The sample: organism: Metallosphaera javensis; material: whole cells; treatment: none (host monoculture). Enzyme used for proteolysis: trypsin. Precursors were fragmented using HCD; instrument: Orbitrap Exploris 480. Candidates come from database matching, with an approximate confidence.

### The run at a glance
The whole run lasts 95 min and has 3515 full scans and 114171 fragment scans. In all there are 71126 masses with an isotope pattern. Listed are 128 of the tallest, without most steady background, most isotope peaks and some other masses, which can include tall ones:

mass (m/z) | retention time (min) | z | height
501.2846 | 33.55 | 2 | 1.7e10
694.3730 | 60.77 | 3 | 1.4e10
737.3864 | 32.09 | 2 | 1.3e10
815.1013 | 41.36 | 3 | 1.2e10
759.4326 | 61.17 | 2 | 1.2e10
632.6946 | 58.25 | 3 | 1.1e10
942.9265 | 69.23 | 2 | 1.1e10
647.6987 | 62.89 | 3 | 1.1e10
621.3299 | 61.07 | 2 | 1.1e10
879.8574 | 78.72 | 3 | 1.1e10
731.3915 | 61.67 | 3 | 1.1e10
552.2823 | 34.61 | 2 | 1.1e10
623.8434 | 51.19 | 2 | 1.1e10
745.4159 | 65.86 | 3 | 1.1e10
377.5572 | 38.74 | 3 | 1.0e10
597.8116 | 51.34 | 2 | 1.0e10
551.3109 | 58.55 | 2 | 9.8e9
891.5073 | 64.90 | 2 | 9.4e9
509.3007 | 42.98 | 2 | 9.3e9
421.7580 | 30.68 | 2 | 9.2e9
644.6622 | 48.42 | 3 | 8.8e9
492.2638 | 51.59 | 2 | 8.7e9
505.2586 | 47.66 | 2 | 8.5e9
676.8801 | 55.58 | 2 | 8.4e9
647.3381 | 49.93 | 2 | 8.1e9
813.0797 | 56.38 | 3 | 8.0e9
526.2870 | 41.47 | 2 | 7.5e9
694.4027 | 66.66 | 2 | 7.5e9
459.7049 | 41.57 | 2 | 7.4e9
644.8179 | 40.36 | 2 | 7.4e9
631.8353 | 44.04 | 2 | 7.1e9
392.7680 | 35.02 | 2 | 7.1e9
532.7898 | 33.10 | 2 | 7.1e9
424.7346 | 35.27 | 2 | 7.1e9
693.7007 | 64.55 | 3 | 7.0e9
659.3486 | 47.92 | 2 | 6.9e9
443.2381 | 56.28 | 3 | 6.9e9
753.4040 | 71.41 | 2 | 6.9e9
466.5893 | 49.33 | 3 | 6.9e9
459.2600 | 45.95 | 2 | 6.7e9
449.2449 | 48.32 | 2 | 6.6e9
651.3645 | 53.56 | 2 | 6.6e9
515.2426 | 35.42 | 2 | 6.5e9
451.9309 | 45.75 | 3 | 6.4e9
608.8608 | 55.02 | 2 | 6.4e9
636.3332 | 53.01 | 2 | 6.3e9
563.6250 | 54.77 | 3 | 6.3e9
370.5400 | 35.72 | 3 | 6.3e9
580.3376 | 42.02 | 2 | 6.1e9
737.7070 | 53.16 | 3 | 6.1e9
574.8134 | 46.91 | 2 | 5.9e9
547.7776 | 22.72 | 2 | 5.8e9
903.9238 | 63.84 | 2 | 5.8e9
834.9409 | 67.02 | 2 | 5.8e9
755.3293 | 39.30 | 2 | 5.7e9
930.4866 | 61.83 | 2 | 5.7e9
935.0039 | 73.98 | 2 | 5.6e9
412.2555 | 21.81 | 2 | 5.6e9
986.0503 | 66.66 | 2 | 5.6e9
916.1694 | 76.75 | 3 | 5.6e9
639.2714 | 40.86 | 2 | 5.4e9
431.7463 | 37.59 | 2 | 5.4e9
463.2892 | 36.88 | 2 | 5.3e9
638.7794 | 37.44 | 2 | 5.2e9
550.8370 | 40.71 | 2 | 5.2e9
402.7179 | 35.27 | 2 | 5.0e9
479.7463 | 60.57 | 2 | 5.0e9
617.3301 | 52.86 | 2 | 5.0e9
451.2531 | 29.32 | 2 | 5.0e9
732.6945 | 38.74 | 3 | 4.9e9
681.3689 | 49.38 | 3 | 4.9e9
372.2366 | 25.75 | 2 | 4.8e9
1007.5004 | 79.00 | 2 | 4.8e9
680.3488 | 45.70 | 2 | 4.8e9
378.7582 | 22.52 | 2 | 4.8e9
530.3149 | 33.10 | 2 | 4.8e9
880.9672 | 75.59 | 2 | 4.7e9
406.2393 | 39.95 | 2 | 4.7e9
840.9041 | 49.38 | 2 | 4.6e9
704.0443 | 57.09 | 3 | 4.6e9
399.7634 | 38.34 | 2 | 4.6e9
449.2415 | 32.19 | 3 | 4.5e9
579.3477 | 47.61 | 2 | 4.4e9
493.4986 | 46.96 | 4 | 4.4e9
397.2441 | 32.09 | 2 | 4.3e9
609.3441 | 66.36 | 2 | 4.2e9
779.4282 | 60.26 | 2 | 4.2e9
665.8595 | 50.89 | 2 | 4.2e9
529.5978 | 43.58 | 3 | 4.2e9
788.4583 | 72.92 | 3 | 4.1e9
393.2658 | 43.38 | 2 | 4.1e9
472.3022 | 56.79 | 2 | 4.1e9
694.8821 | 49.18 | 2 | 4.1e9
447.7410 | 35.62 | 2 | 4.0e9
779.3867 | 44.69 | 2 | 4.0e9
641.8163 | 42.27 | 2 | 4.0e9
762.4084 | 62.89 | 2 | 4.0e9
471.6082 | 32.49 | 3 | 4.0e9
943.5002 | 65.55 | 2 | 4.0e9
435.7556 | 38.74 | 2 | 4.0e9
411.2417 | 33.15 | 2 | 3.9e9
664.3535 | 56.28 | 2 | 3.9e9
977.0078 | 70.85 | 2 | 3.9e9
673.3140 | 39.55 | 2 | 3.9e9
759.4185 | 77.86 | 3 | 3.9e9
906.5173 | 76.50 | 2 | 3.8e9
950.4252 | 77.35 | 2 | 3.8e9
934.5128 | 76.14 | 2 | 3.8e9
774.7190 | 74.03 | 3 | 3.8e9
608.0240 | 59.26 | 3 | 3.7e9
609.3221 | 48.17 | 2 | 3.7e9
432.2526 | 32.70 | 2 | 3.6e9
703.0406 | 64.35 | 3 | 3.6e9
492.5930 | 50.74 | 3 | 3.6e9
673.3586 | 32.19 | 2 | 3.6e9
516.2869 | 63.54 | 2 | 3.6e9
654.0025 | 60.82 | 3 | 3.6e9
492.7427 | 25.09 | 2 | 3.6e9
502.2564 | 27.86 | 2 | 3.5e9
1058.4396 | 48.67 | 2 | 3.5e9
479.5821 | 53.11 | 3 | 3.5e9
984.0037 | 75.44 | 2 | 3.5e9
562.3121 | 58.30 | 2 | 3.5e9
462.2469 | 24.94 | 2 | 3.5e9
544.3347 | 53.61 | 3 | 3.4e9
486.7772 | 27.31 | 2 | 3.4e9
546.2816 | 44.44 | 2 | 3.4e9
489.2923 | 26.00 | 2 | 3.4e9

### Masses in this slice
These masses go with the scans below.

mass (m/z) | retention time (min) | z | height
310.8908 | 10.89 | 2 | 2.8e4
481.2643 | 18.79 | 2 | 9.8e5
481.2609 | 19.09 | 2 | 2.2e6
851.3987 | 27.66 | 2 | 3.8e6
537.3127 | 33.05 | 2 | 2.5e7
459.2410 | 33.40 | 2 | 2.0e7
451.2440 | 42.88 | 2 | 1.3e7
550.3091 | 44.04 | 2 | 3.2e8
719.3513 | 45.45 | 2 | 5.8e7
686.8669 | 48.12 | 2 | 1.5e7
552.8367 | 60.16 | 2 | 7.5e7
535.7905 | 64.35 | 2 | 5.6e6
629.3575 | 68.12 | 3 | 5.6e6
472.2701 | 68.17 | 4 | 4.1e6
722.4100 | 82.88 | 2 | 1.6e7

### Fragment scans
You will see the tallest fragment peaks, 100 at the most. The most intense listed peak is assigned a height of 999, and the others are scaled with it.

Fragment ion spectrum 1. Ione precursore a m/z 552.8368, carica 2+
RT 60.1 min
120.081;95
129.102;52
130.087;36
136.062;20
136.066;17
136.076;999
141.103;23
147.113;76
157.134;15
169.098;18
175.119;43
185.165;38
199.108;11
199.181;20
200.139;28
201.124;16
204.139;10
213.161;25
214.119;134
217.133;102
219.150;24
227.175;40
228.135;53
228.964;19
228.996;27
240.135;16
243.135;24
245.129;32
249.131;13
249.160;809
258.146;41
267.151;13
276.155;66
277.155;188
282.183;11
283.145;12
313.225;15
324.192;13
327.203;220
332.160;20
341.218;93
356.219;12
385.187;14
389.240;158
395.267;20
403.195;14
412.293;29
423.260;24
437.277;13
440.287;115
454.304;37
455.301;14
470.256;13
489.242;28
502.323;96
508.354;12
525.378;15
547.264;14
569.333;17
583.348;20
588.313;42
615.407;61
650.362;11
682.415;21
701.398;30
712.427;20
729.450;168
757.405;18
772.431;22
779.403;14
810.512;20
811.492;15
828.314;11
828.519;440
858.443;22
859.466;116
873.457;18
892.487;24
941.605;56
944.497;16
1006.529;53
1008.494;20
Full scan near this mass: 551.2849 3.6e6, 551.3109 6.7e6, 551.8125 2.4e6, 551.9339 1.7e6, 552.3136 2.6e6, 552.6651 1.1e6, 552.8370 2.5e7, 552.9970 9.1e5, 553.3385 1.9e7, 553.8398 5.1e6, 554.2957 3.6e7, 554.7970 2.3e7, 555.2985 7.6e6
Assignment: YIVNLLLEK
Estimated probability: 0.99
Peak labels:
  129.102 y1-H2O
  130.087 y1-NH3
  136.076 immonium Y
  147.113 y1
  185.165 int IV-CO
  199.181 int LL-CO
  200.139 int NL-CO
  213.161 int IV
  214.119 int VN
  227.175 int LL
  228.135 int NL
  243.135 int LE
  249.160 a2
  258.146 y2-H2O
  276.155 y2
  277.155 b2
  327.203 int IVN
  341.218 int NLL
  356.219 int LLE
  389.240 y3
  440.287 int IVNL
  454.304 int NLLL
  502.323 y4
  615.407 y5
  712.427 y6-NH3
  729.450 y6
  810.512 y7-H2O
  828.519 y7
  941.605 y8

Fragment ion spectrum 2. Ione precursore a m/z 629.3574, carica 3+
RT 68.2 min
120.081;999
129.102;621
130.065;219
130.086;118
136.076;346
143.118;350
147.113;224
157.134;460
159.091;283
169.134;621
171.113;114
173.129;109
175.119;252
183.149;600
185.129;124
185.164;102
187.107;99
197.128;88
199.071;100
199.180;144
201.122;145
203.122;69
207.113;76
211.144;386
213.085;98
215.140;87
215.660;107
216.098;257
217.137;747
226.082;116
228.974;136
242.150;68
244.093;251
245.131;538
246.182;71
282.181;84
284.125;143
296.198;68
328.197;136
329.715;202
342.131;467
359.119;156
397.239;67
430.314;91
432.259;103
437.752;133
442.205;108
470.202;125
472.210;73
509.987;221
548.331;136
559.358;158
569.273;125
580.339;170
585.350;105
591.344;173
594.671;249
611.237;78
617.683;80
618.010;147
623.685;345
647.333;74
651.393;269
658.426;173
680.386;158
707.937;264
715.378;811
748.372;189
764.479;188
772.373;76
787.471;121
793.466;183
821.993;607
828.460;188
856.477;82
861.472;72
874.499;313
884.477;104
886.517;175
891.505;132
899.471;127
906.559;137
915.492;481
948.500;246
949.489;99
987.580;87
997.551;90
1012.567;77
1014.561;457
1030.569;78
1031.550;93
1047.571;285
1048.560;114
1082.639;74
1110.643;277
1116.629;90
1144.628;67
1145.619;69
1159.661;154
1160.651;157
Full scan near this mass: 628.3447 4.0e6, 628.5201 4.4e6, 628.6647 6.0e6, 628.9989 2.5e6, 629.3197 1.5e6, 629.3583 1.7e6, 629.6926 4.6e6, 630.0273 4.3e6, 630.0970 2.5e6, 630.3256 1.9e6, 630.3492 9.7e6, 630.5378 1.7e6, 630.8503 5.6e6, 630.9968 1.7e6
Assignment: NEDLLK[Methyl]TALSEVEK[Methyl]LR
Estimated probability: 0.90
Peak labels:
  175.119 y1
  215.660 y3^2+
  216.098 a2
  226.082 b2-H2O
  244.093 b2
  329.715 y5^2+
  359.119 b3
  430.314 y3
  437.752 y7^2+
  472.210 b4
  509.987 y13^3+
  548.331 y14^3+
  559.358 y4
  580.339 y10^2+
  591.344 y15^3+
  623.685 parent-NH3^3+
  651.393 y11^2+
  658.426 y5
  707.937 y12^2+
  764.479 y13^2+
  787.471 y6
  821.993 y14^2+
  856.477 b15^2+
  874.499 y7
  886.517 y15^2+
  987.580 y8
  1012.567 b9
  1159.661 y10

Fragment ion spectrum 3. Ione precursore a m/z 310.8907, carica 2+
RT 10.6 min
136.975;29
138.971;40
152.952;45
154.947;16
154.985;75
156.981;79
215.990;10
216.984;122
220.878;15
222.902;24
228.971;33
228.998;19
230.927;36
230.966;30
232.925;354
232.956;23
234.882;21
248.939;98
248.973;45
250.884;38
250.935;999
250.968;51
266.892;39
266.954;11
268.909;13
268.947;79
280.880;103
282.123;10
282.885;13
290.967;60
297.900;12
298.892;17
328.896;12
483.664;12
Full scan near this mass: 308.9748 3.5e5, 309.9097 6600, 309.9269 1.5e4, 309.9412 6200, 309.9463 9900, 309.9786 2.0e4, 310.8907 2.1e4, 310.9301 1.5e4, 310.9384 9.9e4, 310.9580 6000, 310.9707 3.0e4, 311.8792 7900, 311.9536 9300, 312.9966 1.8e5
Assignment: none found

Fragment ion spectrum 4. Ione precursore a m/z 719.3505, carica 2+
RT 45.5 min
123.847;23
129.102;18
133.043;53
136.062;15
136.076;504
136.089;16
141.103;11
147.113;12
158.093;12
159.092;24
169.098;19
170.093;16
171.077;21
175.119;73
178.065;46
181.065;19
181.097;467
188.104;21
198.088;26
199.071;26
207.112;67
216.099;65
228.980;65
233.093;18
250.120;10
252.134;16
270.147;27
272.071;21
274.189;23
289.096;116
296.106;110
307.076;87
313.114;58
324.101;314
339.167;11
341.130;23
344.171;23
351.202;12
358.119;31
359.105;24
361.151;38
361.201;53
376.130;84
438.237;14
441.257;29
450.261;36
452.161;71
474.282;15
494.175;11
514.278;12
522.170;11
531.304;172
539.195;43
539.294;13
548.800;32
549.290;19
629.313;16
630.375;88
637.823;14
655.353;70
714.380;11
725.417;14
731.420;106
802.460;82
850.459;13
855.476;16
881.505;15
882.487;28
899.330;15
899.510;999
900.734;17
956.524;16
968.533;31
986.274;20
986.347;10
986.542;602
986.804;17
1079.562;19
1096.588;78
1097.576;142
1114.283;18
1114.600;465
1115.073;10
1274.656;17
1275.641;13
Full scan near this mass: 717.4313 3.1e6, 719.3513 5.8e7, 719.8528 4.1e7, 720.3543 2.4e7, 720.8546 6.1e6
Assignment: YC[Carbamidomethyl]QSPATVGLWR
Estimated probability: 0.99
Peak labels:
  133.043 immonium C(cam)
  136.076 immonium Y
  141.103 int PA-CO
  158.093 y1-NH3
  159.092 immonium W
  169.098 int PA
  175.119 y1
  188.104 int QS-CO
  198.088 int QS-H2O
  216.099 int QS
  252.134 int PAT-H2O
  270.147 int PAT
  289.096 int C[Carbamidomethyl]Q
  296.106 a2
  324.101 b2
  344.171 y2-NH3
  358.119 int C[Carbamidomethyl]QS-H2O
  361.201 y2
  376.130 int C[Carbamidomethyl]QS
  441.257 y8-H2O^2+
  450.261 y8^2+
  452.161 b3
  474.282 y3
  514.278 y4-NH3
  522.170 b4-NH3
  531.304 y4
  539.195 b4
  548.800 y10-H2O^2+
  549.290 y10-NH3^2+
  629.313 y11-NH3^2+
  630.375 y5
  637.823 y11^2+
  731.420 y6
  802.460 y7
  881.505 y8-H2O
  882.487 y8-NH3
  899.510 y8
  968.533 y9-H2O
  986.542 y9
  1096.588 y10-H2O
  1097.576 y10-NH3
  1114.600 y10

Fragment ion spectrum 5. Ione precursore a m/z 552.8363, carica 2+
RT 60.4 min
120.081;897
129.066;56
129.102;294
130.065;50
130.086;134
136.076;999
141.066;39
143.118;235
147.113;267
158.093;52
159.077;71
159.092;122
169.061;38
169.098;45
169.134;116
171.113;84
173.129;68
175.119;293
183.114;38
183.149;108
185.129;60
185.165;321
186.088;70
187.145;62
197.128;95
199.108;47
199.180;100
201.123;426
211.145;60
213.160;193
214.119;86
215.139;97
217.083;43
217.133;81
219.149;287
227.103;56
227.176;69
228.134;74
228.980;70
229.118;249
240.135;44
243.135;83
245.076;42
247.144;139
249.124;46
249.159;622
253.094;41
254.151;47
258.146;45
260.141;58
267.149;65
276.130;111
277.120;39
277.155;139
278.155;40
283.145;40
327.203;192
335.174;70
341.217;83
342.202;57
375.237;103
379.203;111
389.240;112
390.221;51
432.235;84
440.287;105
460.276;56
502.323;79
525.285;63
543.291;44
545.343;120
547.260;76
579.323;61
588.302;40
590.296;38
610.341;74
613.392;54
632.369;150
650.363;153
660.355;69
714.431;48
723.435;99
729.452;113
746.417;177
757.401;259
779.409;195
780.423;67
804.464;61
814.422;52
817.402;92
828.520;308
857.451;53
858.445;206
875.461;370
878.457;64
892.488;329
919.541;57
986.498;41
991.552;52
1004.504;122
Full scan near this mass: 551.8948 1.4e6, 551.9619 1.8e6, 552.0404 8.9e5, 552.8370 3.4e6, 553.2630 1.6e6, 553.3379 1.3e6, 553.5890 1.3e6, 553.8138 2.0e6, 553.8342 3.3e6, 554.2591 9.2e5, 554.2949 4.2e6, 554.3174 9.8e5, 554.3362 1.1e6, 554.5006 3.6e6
Same precursor as scan 1 and at about the same time. The peaks in common include scan 1's b2, y1, y3, y4, y6 and y7.
Assignment: YIVNLLLEK
Estimated probability: 0.99
Peak labels:
  129.102 y1-H2O
  130.086 y1-NH3
  136.076 immonium Y
  147.113 y1
  249.159 a2
  258.146 y2-H2O
  277.155 b2
  327.203 int IVN
  341.217 int NLL
  389.240 y3
  440.287 int IVNL
  502.323 y4
  729.452 y6
  828.520 y7

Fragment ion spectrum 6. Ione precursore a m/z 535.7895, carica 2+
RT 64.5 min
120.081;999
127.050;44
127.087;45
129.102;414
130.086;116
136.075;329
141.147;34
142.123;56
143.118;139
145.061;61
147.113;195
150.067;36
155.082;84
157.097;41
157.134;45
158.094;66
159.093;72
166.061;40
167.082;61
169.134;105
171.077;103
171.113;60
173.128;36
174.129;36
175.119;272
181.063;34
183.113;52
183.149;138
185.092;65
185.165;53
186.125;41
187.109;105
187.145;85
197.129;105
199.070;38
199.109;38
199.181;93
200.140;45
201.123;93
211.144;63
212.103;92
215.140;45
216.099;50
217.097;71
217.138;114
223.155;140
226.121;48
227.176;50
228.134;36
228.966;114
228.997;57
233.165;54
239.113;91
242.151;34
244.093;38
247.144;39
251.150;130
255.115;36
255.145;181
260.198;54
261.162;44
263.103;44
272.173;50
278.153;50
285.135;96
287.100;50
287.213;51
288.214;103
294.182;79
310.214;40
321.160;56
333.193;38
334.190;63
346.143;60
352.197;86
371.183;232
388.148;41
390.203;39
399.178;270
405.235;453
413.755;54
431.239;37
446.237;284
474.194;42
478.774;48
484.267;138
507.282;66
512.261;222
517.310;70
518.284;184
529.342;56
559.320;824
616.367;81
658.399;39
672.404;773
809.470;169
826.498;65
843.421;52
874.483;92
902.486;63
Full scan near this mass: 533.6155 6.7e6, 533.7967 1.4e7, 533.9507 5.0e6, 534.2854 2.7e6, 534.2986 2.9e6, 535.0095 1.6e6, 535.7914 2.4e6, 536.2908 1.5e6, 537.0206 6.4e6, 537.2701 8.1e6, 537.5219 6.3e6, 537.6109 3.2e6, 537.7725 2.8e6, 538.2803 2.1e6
Assignment: GGFHLLSSPR
Estimated probability: 0.99
Peak labels:
  120.081 immonium F
  157.097 int SP-CO
  158.094 y1-NH3
  167.082 int SP-H2O
  173.128 int LS-CO
  175.119 y1
  183.113 int LS-H2O
  185.092 int SP
  199.181 int LL-CO
  201.123 int LS
  223.155 int HL-CO
  227.176 int LL
  251.150 int HL
  255.145 y2-NH3
  272.173 y2
  285.135 int FH
  371.183 a4
  399.178 b4
  405.235 y7^2+
  446.237 y4
  478.774 y8^2+
  484.267 a5
  507.282 y9^2+
  512.261 b5
  559.320 y5
  672.404 y6
  809.470 y7

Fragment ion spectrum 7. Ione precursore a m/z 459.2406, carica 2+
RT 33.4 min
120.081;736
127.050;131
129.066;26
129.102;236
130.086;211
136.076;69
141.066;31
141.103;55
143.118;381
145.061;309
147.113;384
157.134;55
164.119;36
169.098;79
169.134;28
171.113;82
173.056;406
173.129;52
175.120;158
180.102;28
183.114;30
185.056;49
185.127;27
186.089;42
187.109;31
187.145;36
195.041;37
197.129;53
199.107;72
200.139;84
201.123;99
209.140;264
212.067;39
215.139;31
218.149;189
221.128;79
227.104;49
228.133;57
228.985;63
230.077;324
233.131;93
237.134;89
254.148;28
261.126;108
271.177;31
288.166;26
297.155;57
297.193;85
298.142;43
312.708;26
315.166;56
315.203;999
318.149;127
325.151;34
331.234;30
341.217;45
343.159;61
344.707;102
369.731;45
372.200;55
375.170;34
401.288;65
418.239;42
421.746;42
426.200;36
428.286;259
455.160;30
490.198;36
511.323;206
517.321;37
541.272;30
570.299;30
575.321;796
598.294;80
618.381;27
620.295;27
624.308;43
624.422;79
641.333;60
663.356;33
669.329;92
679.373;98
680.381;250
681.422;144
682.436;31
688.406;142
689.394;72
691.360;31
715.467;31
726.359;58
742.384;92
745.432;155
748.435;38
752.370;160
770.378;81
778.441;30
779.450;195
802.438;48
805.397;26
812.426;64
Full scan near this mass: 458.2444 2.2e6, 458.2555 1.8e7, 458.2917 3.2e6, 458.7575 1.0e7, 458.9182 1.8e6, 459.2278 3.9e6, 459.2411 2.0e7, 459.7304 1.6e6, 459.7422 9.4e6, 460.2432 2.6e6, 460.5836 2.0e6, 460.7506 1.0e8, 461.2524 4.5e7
Assignment: DGGIM[Oxidation]LPAK
Estimated probability: 0.99
Peak labels:
  129.102 y1-H2O
  130.086 y1-NH3
  141.103 int PA-CO
  143.118 int GI-CO
  145.061 a2
  147.113 y1
  169.098 int PA
  171.113 int GI
  173.056 b2
  200.139 y2-H2O
  201.123 y2-NH3
  212.067 b3-H2O
  218.149 y2
  228.133 int GGI
  230.077 b3
  233.131 int IM[Oxidation]-CO
  261.126 int IM[Oxidation]
  288.166 y5^2+
  297.193 y3-H2O
  312.708 y6-CH4SO^2+
  315.166 a4
  315.203 y3
  318.149 int GIM[Oxidation]
  325.151 b4-H2O
  343.159 b4
  344.707 y6^2+
  375.170 int GGIM[Oxidation]
  426.200 b5-CH4SO
  428.286 y4
  490.198 b5
  511.323 y5-CH4SO
  575.321 y5
  688.406 y6
  745.432 y7

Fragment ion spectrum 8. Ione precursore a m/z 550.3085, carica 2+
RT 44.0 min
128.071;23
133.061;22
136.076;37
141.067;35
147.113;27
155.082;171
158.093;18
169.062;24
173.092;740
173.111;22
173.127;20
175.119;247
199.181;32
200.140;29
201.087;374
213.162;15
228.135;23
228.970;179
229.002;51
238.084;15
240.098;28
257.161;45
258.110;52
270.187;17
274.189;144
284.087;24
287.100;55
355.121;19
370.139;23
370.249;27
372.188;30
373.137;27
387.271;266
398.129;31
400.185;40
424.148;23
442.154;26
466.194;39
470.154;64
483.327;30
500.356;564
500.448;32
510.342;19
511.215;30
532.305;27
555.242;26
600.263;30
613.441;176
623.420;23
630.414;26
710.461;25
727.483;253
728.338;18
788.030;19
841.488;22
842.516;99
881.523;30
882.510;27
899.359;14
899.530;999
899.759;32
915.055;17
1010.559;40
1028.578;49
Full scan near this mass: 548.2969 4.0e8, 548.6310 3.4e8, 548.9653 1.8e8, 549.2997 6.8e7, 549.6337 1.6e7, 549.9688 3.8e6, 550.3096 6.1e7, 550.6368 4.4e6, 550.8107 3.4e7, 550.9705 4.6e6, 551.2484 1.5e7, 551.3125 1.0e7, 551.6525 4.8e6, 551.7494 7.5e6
Assignment: AEGDNLLLVR
Estimated probability: 0.99
Peak labels:
  158.093 y1-NH3
  173.092 a2
  175.119 y1
  200.140 int NL-CO
  201.087 b2
  213.162 int LV
  228.135 int NL
  240.098 b3-H2O
  257.161 y2-NH3
  258.110 b3
  274.189 y2
  287.100 int GDN
  355.121 b4-H2O
  370.249 y3-NH3
  373.137 b4
  387.271 y3
  400.185 int GDNL
  470.154 b5-NH3
  483.327 y4-NH3
  500.356 y4
  600.263 b6
  613.441 y5
  710.461 y6-NH3
  727.483 y6
  842.516 y7
  881.523 y8-H2O
  882.510 y8-NH3
  899.530 y8
  1010.559 y9-H2O
  1028.578 y9

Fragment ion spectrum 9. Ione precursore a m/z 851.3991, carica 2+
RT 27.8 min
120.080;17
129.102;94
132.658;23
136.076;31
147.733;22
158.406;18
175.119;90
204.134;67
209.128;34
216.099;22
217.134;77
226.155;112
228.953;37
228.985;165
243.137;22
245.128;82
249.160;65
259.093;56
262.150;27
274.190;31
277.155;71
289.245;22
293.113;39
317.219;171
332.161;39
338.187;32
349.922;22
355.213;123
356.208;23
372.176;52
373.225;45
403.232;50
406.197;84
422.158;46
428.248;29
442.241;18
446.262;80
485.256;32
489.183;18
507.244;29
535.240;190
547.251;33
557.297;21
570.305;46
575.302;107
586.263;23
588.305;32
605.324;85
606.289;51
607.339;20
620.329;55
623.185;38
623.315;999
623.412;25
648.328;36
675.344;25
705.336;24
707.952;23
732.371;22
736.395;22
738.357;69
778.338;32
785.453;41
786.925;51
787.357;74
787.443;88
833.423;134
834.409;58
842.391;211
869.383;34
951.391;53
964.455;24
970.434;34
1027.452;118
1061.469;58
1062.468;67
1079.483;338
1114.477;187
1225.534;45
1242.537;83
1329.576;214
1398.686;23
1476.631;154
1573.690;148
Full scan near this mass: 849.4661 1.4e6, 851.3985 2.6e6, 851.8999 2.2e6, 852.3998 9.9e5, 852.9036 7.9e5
Assignment: KPFSQSGTMDPYTSR
Estimated probability: 0.99
Peak labels:
  120.080 immonium F
  136.076 immonium Y
  175.119 y1
  209.128 b2-NH3
  216.099 int SQ
  226.155 b2
  245.128 y2-NH3
  262.150 y2
  332.161 int PFS
  355.213 b3-H2O
  373.225 b3
  442.241 b4-H2O
  547.251 int PFSQS
  570.305 b5-H2O
  588.305 b5
  606.289 y5-NH3
  623.315 y5
  675.344 b6
  732.371 b7
  778.338 y14-H2O^2+
  787.357 y14^2+
  833.423 b8
  842.391 parent-H2O^2+
  869.383 y7
  964.455 b9
  970.434 y8
  1027.452 y9
  1061.469 b10-H2O
  1062.468 b10-NH3
  1079.483 b10
  1114.477 y10
  1225.534 y11-NH3
  1242.537 y11
  1329.576 y12
  1476.631 y13
  1573.690 y14

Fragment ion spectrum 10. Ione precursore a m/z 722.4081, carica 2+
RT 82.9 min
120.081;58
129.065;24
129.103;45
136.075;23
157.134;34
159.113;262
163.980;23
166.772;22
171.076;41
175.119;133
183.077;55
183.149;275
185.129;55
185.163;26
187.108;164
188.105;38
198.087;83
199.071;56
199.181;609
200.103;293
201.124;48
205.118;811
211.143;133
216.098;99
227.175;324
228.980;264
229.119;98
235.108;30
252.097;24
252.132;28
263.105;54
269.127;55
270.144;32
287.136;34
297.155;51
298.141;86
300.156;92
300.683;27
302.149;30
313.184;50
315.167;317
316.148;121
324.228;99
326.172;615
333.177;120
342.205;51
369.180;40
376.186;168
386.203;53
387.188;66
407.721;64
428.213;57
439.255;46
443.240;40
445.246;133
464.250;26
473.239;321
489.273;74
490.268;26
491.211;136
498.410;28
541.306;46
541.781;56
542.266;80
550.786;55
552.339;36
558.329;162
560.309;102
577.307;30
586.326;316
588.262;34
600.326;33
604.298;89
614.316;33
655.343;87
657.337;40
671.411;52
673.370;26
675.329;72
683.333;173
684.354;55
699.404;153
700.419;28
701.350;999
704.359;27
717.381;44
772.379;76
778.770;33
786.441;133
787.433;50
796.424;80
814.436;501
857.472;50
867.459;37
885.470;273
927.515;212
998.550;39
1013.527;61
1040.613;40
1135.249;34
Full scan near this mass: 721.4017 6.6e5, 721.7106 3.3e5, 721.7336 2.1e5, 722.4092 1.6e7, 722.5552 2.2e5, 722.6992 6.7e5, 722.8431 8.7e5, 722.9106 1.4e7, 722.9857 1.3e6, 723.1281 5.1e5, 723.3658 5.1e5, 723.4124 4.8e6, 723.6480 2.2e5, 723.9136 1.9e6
Assignment: ILPLDFLDLAQSV
Estimated probability: 0.95
Peak labels:
  120.081 immonium F
  187.108 y2-H2O
  199.181 a2
  205.118 y2
  227.175 b2
  269.127 int AQS-H2O
  287.136 int AQS
  300.156 int DLA
  313.184 int LAQ
  315.167 y3-H2O
  316.148 y3-NH3
  324.228 b3
  326.172 int PLD
  333.177 y3
  342.205 int LDL
  376.186 int LDF
  386.203 y4-H2O
  387.188 y4-NH3
  428.213 int DLAQ
  439.255 int LPLD
  473.239 int PLDF
  489.273 int LDFL
  491.211 int DFLD
  552.339 b5
  586.326 int PLDFL
  614.316 y6-H2O
  671.411 a6
  699.404 b6
  701.350 int PLDFLD
  927.515 b8

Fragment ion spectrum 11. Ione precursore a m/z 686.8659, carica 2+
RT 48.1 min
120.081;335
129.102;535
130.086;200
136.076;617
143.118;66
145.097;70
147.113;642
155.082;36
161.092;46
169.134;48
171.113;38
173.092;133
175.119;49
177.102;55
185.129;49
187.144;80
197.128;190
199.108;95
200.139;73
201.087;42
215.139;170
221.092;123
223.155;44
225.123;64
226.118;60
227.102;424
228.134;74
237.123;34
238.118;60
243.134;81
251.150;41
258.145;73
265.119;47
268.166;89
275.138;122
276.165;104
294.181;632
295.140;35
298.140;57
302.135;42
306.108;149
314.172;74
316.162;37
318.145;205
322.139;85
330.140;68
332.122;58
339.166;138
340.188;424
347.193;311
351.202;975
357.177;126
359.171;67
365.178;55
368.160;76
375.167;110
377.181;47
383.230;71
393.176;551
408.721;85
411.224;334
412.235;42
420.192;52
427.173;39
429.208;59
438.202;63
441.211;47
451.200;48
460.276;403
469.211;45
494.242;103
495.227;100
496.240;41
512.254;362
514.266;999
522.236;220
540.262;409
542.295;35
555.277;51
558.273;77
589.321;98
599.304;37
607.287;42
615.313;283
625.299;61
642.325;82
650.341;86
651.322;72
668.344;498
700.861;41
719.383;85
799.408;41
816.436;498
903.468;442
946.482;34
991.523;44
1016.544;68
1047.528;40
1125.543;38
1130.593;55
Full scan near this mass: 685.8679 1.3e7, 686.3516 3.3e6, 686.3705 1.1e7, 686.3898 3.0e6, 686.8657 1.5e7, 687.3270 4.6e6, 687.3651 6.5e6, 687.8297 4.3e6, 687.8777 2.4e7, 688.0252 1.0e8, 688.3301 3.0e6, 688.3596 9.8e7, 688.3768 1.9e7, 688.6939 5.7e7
Assignment: ELNISPPAVNYR
Estimated probability: 0.99
Peak labels:
  136.076 immonium Y
  175.119 y1
  215.139 a2
  225.123 b2-H2O
  243.134 b2
  339.166 b3-H2O
  357.177 b3
  408.721 y7^2+
  540.262 b5-NH3
  719.383 y6
  799.408 y7-NH3
  816.436 y7
  903.468 y8
  1016.544 y9
  1130.593 y10

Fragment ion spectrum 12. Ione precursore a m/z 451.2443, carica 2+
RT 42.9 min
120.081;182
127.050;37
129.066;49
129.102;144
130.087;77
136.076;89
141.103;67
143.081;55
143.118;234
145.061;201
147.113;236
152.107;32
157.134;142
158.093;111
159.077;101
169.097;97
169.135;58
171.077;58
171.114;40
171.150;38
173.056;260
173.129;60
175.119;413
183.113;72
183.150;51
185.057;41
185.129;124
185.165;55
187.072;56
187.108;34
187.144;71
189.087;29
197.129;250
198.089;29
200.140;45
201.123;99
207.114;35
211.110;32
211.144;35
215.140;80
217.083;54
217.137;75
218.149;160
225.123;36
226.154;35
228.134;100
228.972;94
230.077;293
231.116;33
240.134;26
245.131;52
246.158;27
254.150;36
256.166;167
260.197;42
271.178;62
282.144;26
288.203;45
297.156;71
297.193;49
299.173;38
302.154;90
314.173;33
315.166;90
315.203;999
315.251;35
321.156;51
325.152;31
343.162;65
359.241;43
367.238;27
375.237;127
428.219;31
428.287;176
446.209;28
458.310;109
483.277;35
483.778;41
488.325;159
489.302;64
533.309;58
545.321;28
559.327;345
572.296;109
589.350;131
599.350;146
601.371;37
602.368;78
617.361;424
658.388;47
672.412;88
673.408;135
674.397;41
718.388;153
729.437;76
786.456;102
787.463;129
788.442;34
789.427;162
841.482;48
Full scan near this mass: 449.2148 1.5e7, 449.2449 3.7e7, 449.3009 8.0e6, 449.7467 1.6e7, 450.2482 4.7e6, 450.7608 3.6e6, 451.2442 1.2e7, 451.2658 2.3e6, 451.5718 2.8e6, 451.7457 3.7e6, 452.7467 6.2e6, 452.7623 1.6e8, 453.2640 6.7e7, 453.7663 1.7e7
Relative to scan 7, the neutral mass is about 15.99 Da lighter. Shared peaks include that scan's b2, b3, b4, y1, y2, y3 and y4. Shifted by that mass: that scan's y5 to 559.327, y6 to 672.412, y7 to 729.437.
Assignment: DGGIMLPAK
Estimated probability: 0.99
Peak labels:
  129.102 y1-H2O
  130.087 y1-NH3
  145.061 a2
  147.113 y1
  173.056 b2
  200.140 y2-H2O
  201.123 y2-NH3
  218.149 y2
  228.134 int GGI
  230.077 b3
  297.193 y3-H2O
  302.154 int GIM
  315.166 a4
  315.203 y3
  325.152 b4-H2O
  343.162 b4
  428.287 y4
  559.327 y5
  672.412 y6
  729.437 y7
  786.456 y8

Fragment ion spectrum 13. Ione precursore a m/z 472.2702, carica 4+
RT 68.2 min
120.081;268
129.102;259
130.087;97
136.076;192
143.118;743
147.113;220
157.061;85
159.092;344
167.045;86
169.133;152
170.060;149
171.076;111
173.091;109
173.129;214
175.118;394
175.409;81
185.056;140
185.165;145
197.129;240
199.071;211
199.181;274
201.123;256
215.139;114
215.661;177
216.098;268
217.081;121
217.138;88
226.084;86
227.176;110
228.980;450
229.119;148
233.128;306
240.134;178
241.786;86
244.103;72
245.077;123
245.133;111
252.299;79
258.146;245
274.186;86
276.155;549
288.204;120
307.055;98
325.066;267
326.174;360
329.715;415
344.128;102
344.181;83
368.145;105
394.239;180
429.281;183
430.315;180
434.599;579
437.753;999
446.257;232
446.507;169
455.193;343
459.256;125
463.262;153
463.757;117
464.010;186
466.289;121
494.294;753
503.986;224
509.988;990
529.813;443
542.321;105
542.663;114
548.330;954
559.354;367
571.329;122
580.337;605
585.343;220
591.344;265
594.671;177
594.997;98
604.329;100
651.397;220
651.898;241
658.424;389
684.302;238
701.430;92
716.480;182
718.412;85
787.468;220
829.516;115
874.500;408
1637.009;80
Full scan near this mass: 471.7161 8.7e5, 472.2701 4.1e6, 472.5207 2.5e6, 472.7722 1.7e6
Same neutral mass as scan 2, in a different charge state and at about the same time. Recurring here: scan 2's y6, y7, y7^2+, y10^2+, y11^2+, y13^3+, y14^3+ and y15^3+.
Assignment: NEDLLK[Methyl]TALSEVEK[Methyl]LR
Estimated probability: 0.80
Competing matches: NED[Methyl]LLKTALSEVEK[Methyl]LR (0.05)
Peak labels (best match):
  173.091 int TA
  173.129 int LS-CO
  175.118 y1
  199.071 int SE-H2O
  199.181 int LL-CO
  201.123 int LS
  215.661 y3^2+
  216.098 a2
  217.081 int SE
  226.084 b2-H2O
  227.176 int LL
  229.119 int DL
  245.077 int ED
  288.204 y2
  329.715 y5^2+
  394.239 y6^2+
  430.315 y3
  434.599 y11^3+
  437.753 y7^2+
  494.294 y8^2+
  509.988 y13^3+
  529.813 y9^2+
  548.330 y14^3+
  559.354 y4
  580.337 y10^2+
  591.344 y15^3+
  651.397 y11^2+
  651.898 y11^2+ M+1
  658.424 y5
  787.468 y6
  874.500 y7

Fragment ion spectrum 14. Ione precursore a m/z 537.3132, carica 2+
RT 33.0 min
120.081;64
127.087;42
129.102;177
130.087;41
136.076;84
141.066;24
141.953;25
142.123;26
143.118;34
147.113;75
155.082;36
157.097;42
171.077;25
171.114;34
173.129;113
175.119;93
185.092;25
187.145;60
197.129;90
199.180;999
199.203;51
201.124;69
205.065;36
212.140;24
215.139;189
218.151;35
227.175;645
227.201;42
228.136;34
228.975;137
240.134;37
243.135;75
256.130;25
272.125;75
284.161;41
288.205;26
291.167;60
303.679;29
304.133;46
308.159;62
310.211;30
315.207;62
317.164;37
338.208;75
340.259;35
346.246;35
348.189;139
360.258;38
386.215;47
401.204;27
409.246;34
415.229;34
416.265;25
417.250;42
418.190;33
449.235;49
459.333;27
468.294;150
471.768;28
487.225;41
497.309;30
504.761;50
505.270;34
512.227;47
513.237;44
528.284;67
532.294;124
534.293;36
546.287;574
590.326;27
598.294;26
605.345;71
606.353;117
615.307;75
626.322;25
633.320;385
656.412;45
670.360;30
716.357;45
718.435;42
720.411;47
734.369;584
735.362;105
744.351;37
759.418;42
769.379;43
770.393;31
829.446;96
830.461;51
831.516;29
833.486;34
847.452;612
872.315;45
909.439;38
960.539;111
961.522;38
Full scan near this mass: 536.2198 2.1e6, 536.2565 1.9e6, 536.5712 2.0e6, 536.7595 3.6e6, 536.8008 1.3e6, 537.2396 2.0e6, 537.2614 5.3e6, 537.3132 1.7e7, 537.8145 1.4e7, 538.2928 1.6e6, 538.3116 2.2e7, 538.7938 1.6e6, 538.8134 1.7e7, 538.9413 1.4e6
Assignment: LLLTSPTGSGK
Estimated probability: 0.99
Peak labels:
  129.102 y1-H2O
  130.087 y1-NH3
  147.113 y1
  157.097 int SP-CO
  185.092 int SP
  187.145 int LT-CO
  197.129 int LT-H2O
  199.180 a2
  215.139 int LT
  227.175 b2
  256.130 int PTG
  291.167 y3
  308.159 y7-H2O^2+
  317.164 y7^2+
  340.259 b3
  348.189 y4
  415.229 y9-H2O^2+
  449.235 y5
  471.768 y10-H2O^2+
  528.284 y6-H2O
  546.287 y6
  615.307 y7-H2O
  633.320 y7
  716.357 y8-H2O
  734.369 y8
  829.446 y9-H2O
  847.452 y9
  960.539 y10

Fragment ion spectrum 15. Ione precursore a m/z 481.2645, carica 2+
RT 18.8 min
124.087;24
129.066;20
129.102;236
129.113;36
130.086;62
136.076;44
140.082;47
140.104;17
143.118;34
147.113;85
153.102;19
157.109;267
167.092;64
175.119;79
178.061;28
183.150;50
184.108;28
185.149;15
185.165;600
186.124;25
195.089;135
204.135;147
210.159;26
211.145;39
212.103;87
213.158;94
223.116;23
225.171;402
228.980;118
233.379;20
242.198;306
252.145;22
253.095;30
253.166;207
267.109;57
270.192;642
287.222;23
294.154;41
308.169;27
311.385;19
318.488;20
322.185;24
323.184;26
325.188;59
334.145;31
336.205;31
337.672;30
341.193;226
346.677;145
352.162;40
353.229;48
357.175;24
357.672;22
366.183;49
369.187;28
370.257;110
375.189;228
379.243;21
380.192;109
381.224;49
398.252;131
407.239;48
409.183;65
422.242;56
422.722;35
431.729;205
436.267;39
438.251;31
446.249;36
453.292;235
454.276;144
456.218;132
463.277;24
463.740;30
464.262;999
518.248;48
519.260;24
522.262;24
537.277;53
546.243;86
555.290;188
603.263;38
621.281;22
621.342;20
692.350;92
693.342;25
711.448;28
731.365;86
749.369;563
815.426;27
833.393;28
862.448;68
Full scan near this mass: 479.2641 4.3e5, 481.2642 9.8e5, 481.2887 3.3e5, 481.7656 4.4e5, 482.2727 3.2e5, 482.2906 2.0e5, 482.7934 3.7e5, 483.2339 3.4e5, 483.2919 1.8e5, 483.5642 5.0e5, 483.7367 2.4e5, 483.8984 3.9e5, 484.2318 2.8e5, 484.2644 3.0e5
Assignment: VIGHVDHGK
Estimated probability: 0.70
Competing matches: VLGHVDHGK (0.25)
Peak labels (best match):
  129.102 y1-H2O
  130.086 y1-NH3
  147.113 y1
  185.165 a2
  186.124 y2-H2O
  204.135 y2
  213.158 b2
  294.154 int GHV
  323.184 y3-H2O
  337.672 y6-H2O^2+
  341.193 y3
  346.677 y6^2+
  352.162 int HVD
  366.183 y7-H2O^2+
  375.189 y7^2+
  379.243 a4
  407.239 b4
  409.183 int GHVD
  422.722 y8-H2O^2+
  431.729 y8^2+
  456.218 y4
  537.277 y5-H2O
  555.290 y5
  621.342 b6
  692.350 y6
  731.365 y7-H2O
  749.369 y7
  815.426 b8
  862.448 y8

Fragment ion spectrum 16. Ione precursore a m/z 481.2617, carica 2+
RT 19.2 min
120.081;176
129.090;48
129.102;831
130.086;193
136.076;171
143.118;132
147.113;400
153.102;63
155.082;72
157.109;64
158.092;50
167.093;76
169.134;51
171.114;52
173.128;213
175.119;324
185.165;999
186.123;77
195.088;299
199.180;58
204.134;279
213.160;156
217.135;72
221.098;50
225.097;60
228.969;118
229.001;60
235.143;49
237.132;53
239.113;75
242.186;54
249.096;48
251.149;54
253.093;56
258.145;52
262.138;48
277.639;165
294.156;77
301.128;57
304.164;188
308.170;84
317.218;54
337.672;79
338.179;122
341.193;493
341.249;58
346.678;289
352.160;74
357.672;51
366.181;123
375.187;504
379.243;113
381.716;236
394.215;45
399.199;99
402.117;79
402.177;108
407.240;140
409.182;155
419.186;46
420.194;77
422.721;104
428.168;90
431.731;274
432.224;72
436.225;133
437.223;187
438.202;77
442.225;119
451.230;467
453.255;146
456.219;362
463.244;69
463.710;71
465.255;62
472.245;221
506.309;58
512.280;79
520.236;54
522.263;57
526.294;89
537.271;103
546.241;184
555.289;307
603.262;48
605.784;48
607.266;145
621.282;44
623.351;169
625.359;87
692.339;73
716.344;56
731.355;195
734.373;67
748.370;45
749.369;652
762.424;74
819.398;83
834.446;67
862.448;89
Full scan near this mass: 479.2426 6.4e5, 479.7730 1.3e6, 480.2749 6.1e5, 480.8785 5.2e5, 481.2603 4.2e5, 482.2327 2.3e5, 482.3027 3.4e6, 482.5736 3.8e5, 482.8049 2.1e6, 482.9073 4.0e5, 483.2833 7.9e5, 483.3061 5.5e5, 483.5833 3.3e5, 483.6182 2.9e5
Assignment: VIGHVDHGK
Estimated probability: 0.65
Competing matches: VLGHVDHGK (0.25)
Peak labels (best match):
  129.102 y1-H2O
  130.086 y1-NH3
  143.118 int IG-CO
  147.113 y1
  167.093 int GH-CO
  171.114 int IG
  185.165 a2
  186.123 y2-H2O
  195.088 int GH
  204.134 y2
  213.160 b2
  225.097 int DH-CO
  242.186 a3
  253.093 int DH
  294.156 int GHV
  308.170 int IGH
  337.672 y6-H2O^2+
  341.193 y3
  346.678 y6^2+
  352.160 int HVD
  366.181 y7-H2O^2+
  375.187 y7^2+
  379.243 a4
  407.240 b4
  409.182 int GHVD
  422.721 y8-H2O^2+
  431.731 y8^2+
  456.219 y4
  506.309 b5
  555.289 y5
  731.355 y7-H2O
  749.369 y7
  862.448 y8

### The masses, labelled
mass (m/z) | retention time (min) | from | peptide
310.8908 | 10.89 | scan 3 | not assigned
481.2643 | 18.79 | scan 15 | VIGHVDHGK (I or L uncertain)
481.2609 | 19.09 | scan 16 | VIGHVDHGK (I or L uncertain)
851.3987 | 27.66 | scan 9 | KPFSQSGTMDPYTSR
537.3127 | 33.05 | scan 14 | LLLTSPTGSGK
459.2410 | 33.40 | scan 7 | DGGIM[Oxidation]LPAK
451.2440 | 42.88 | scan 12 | DGGIMLPAK
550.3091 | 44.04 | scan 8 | AEGDNLLLVR
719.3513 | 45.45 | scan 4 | YC[Carbamidomethyl]QSPATVGLWR
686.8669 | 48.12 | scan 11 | ELNISPPAVNYR
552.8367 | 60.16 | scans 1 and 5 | YIVNLLLEK
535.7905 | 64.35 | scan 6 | GGFHLLSSPR
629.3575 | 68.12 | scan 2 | NEDLLK[Methyl]TALSEVEK[Methyl]LR
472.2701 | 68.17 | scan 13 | NEDLLK[Methyl]TALSEVEK[Methyl]LR (site uncertain)
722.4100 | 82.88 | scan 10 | ILPLDFLDLAQSV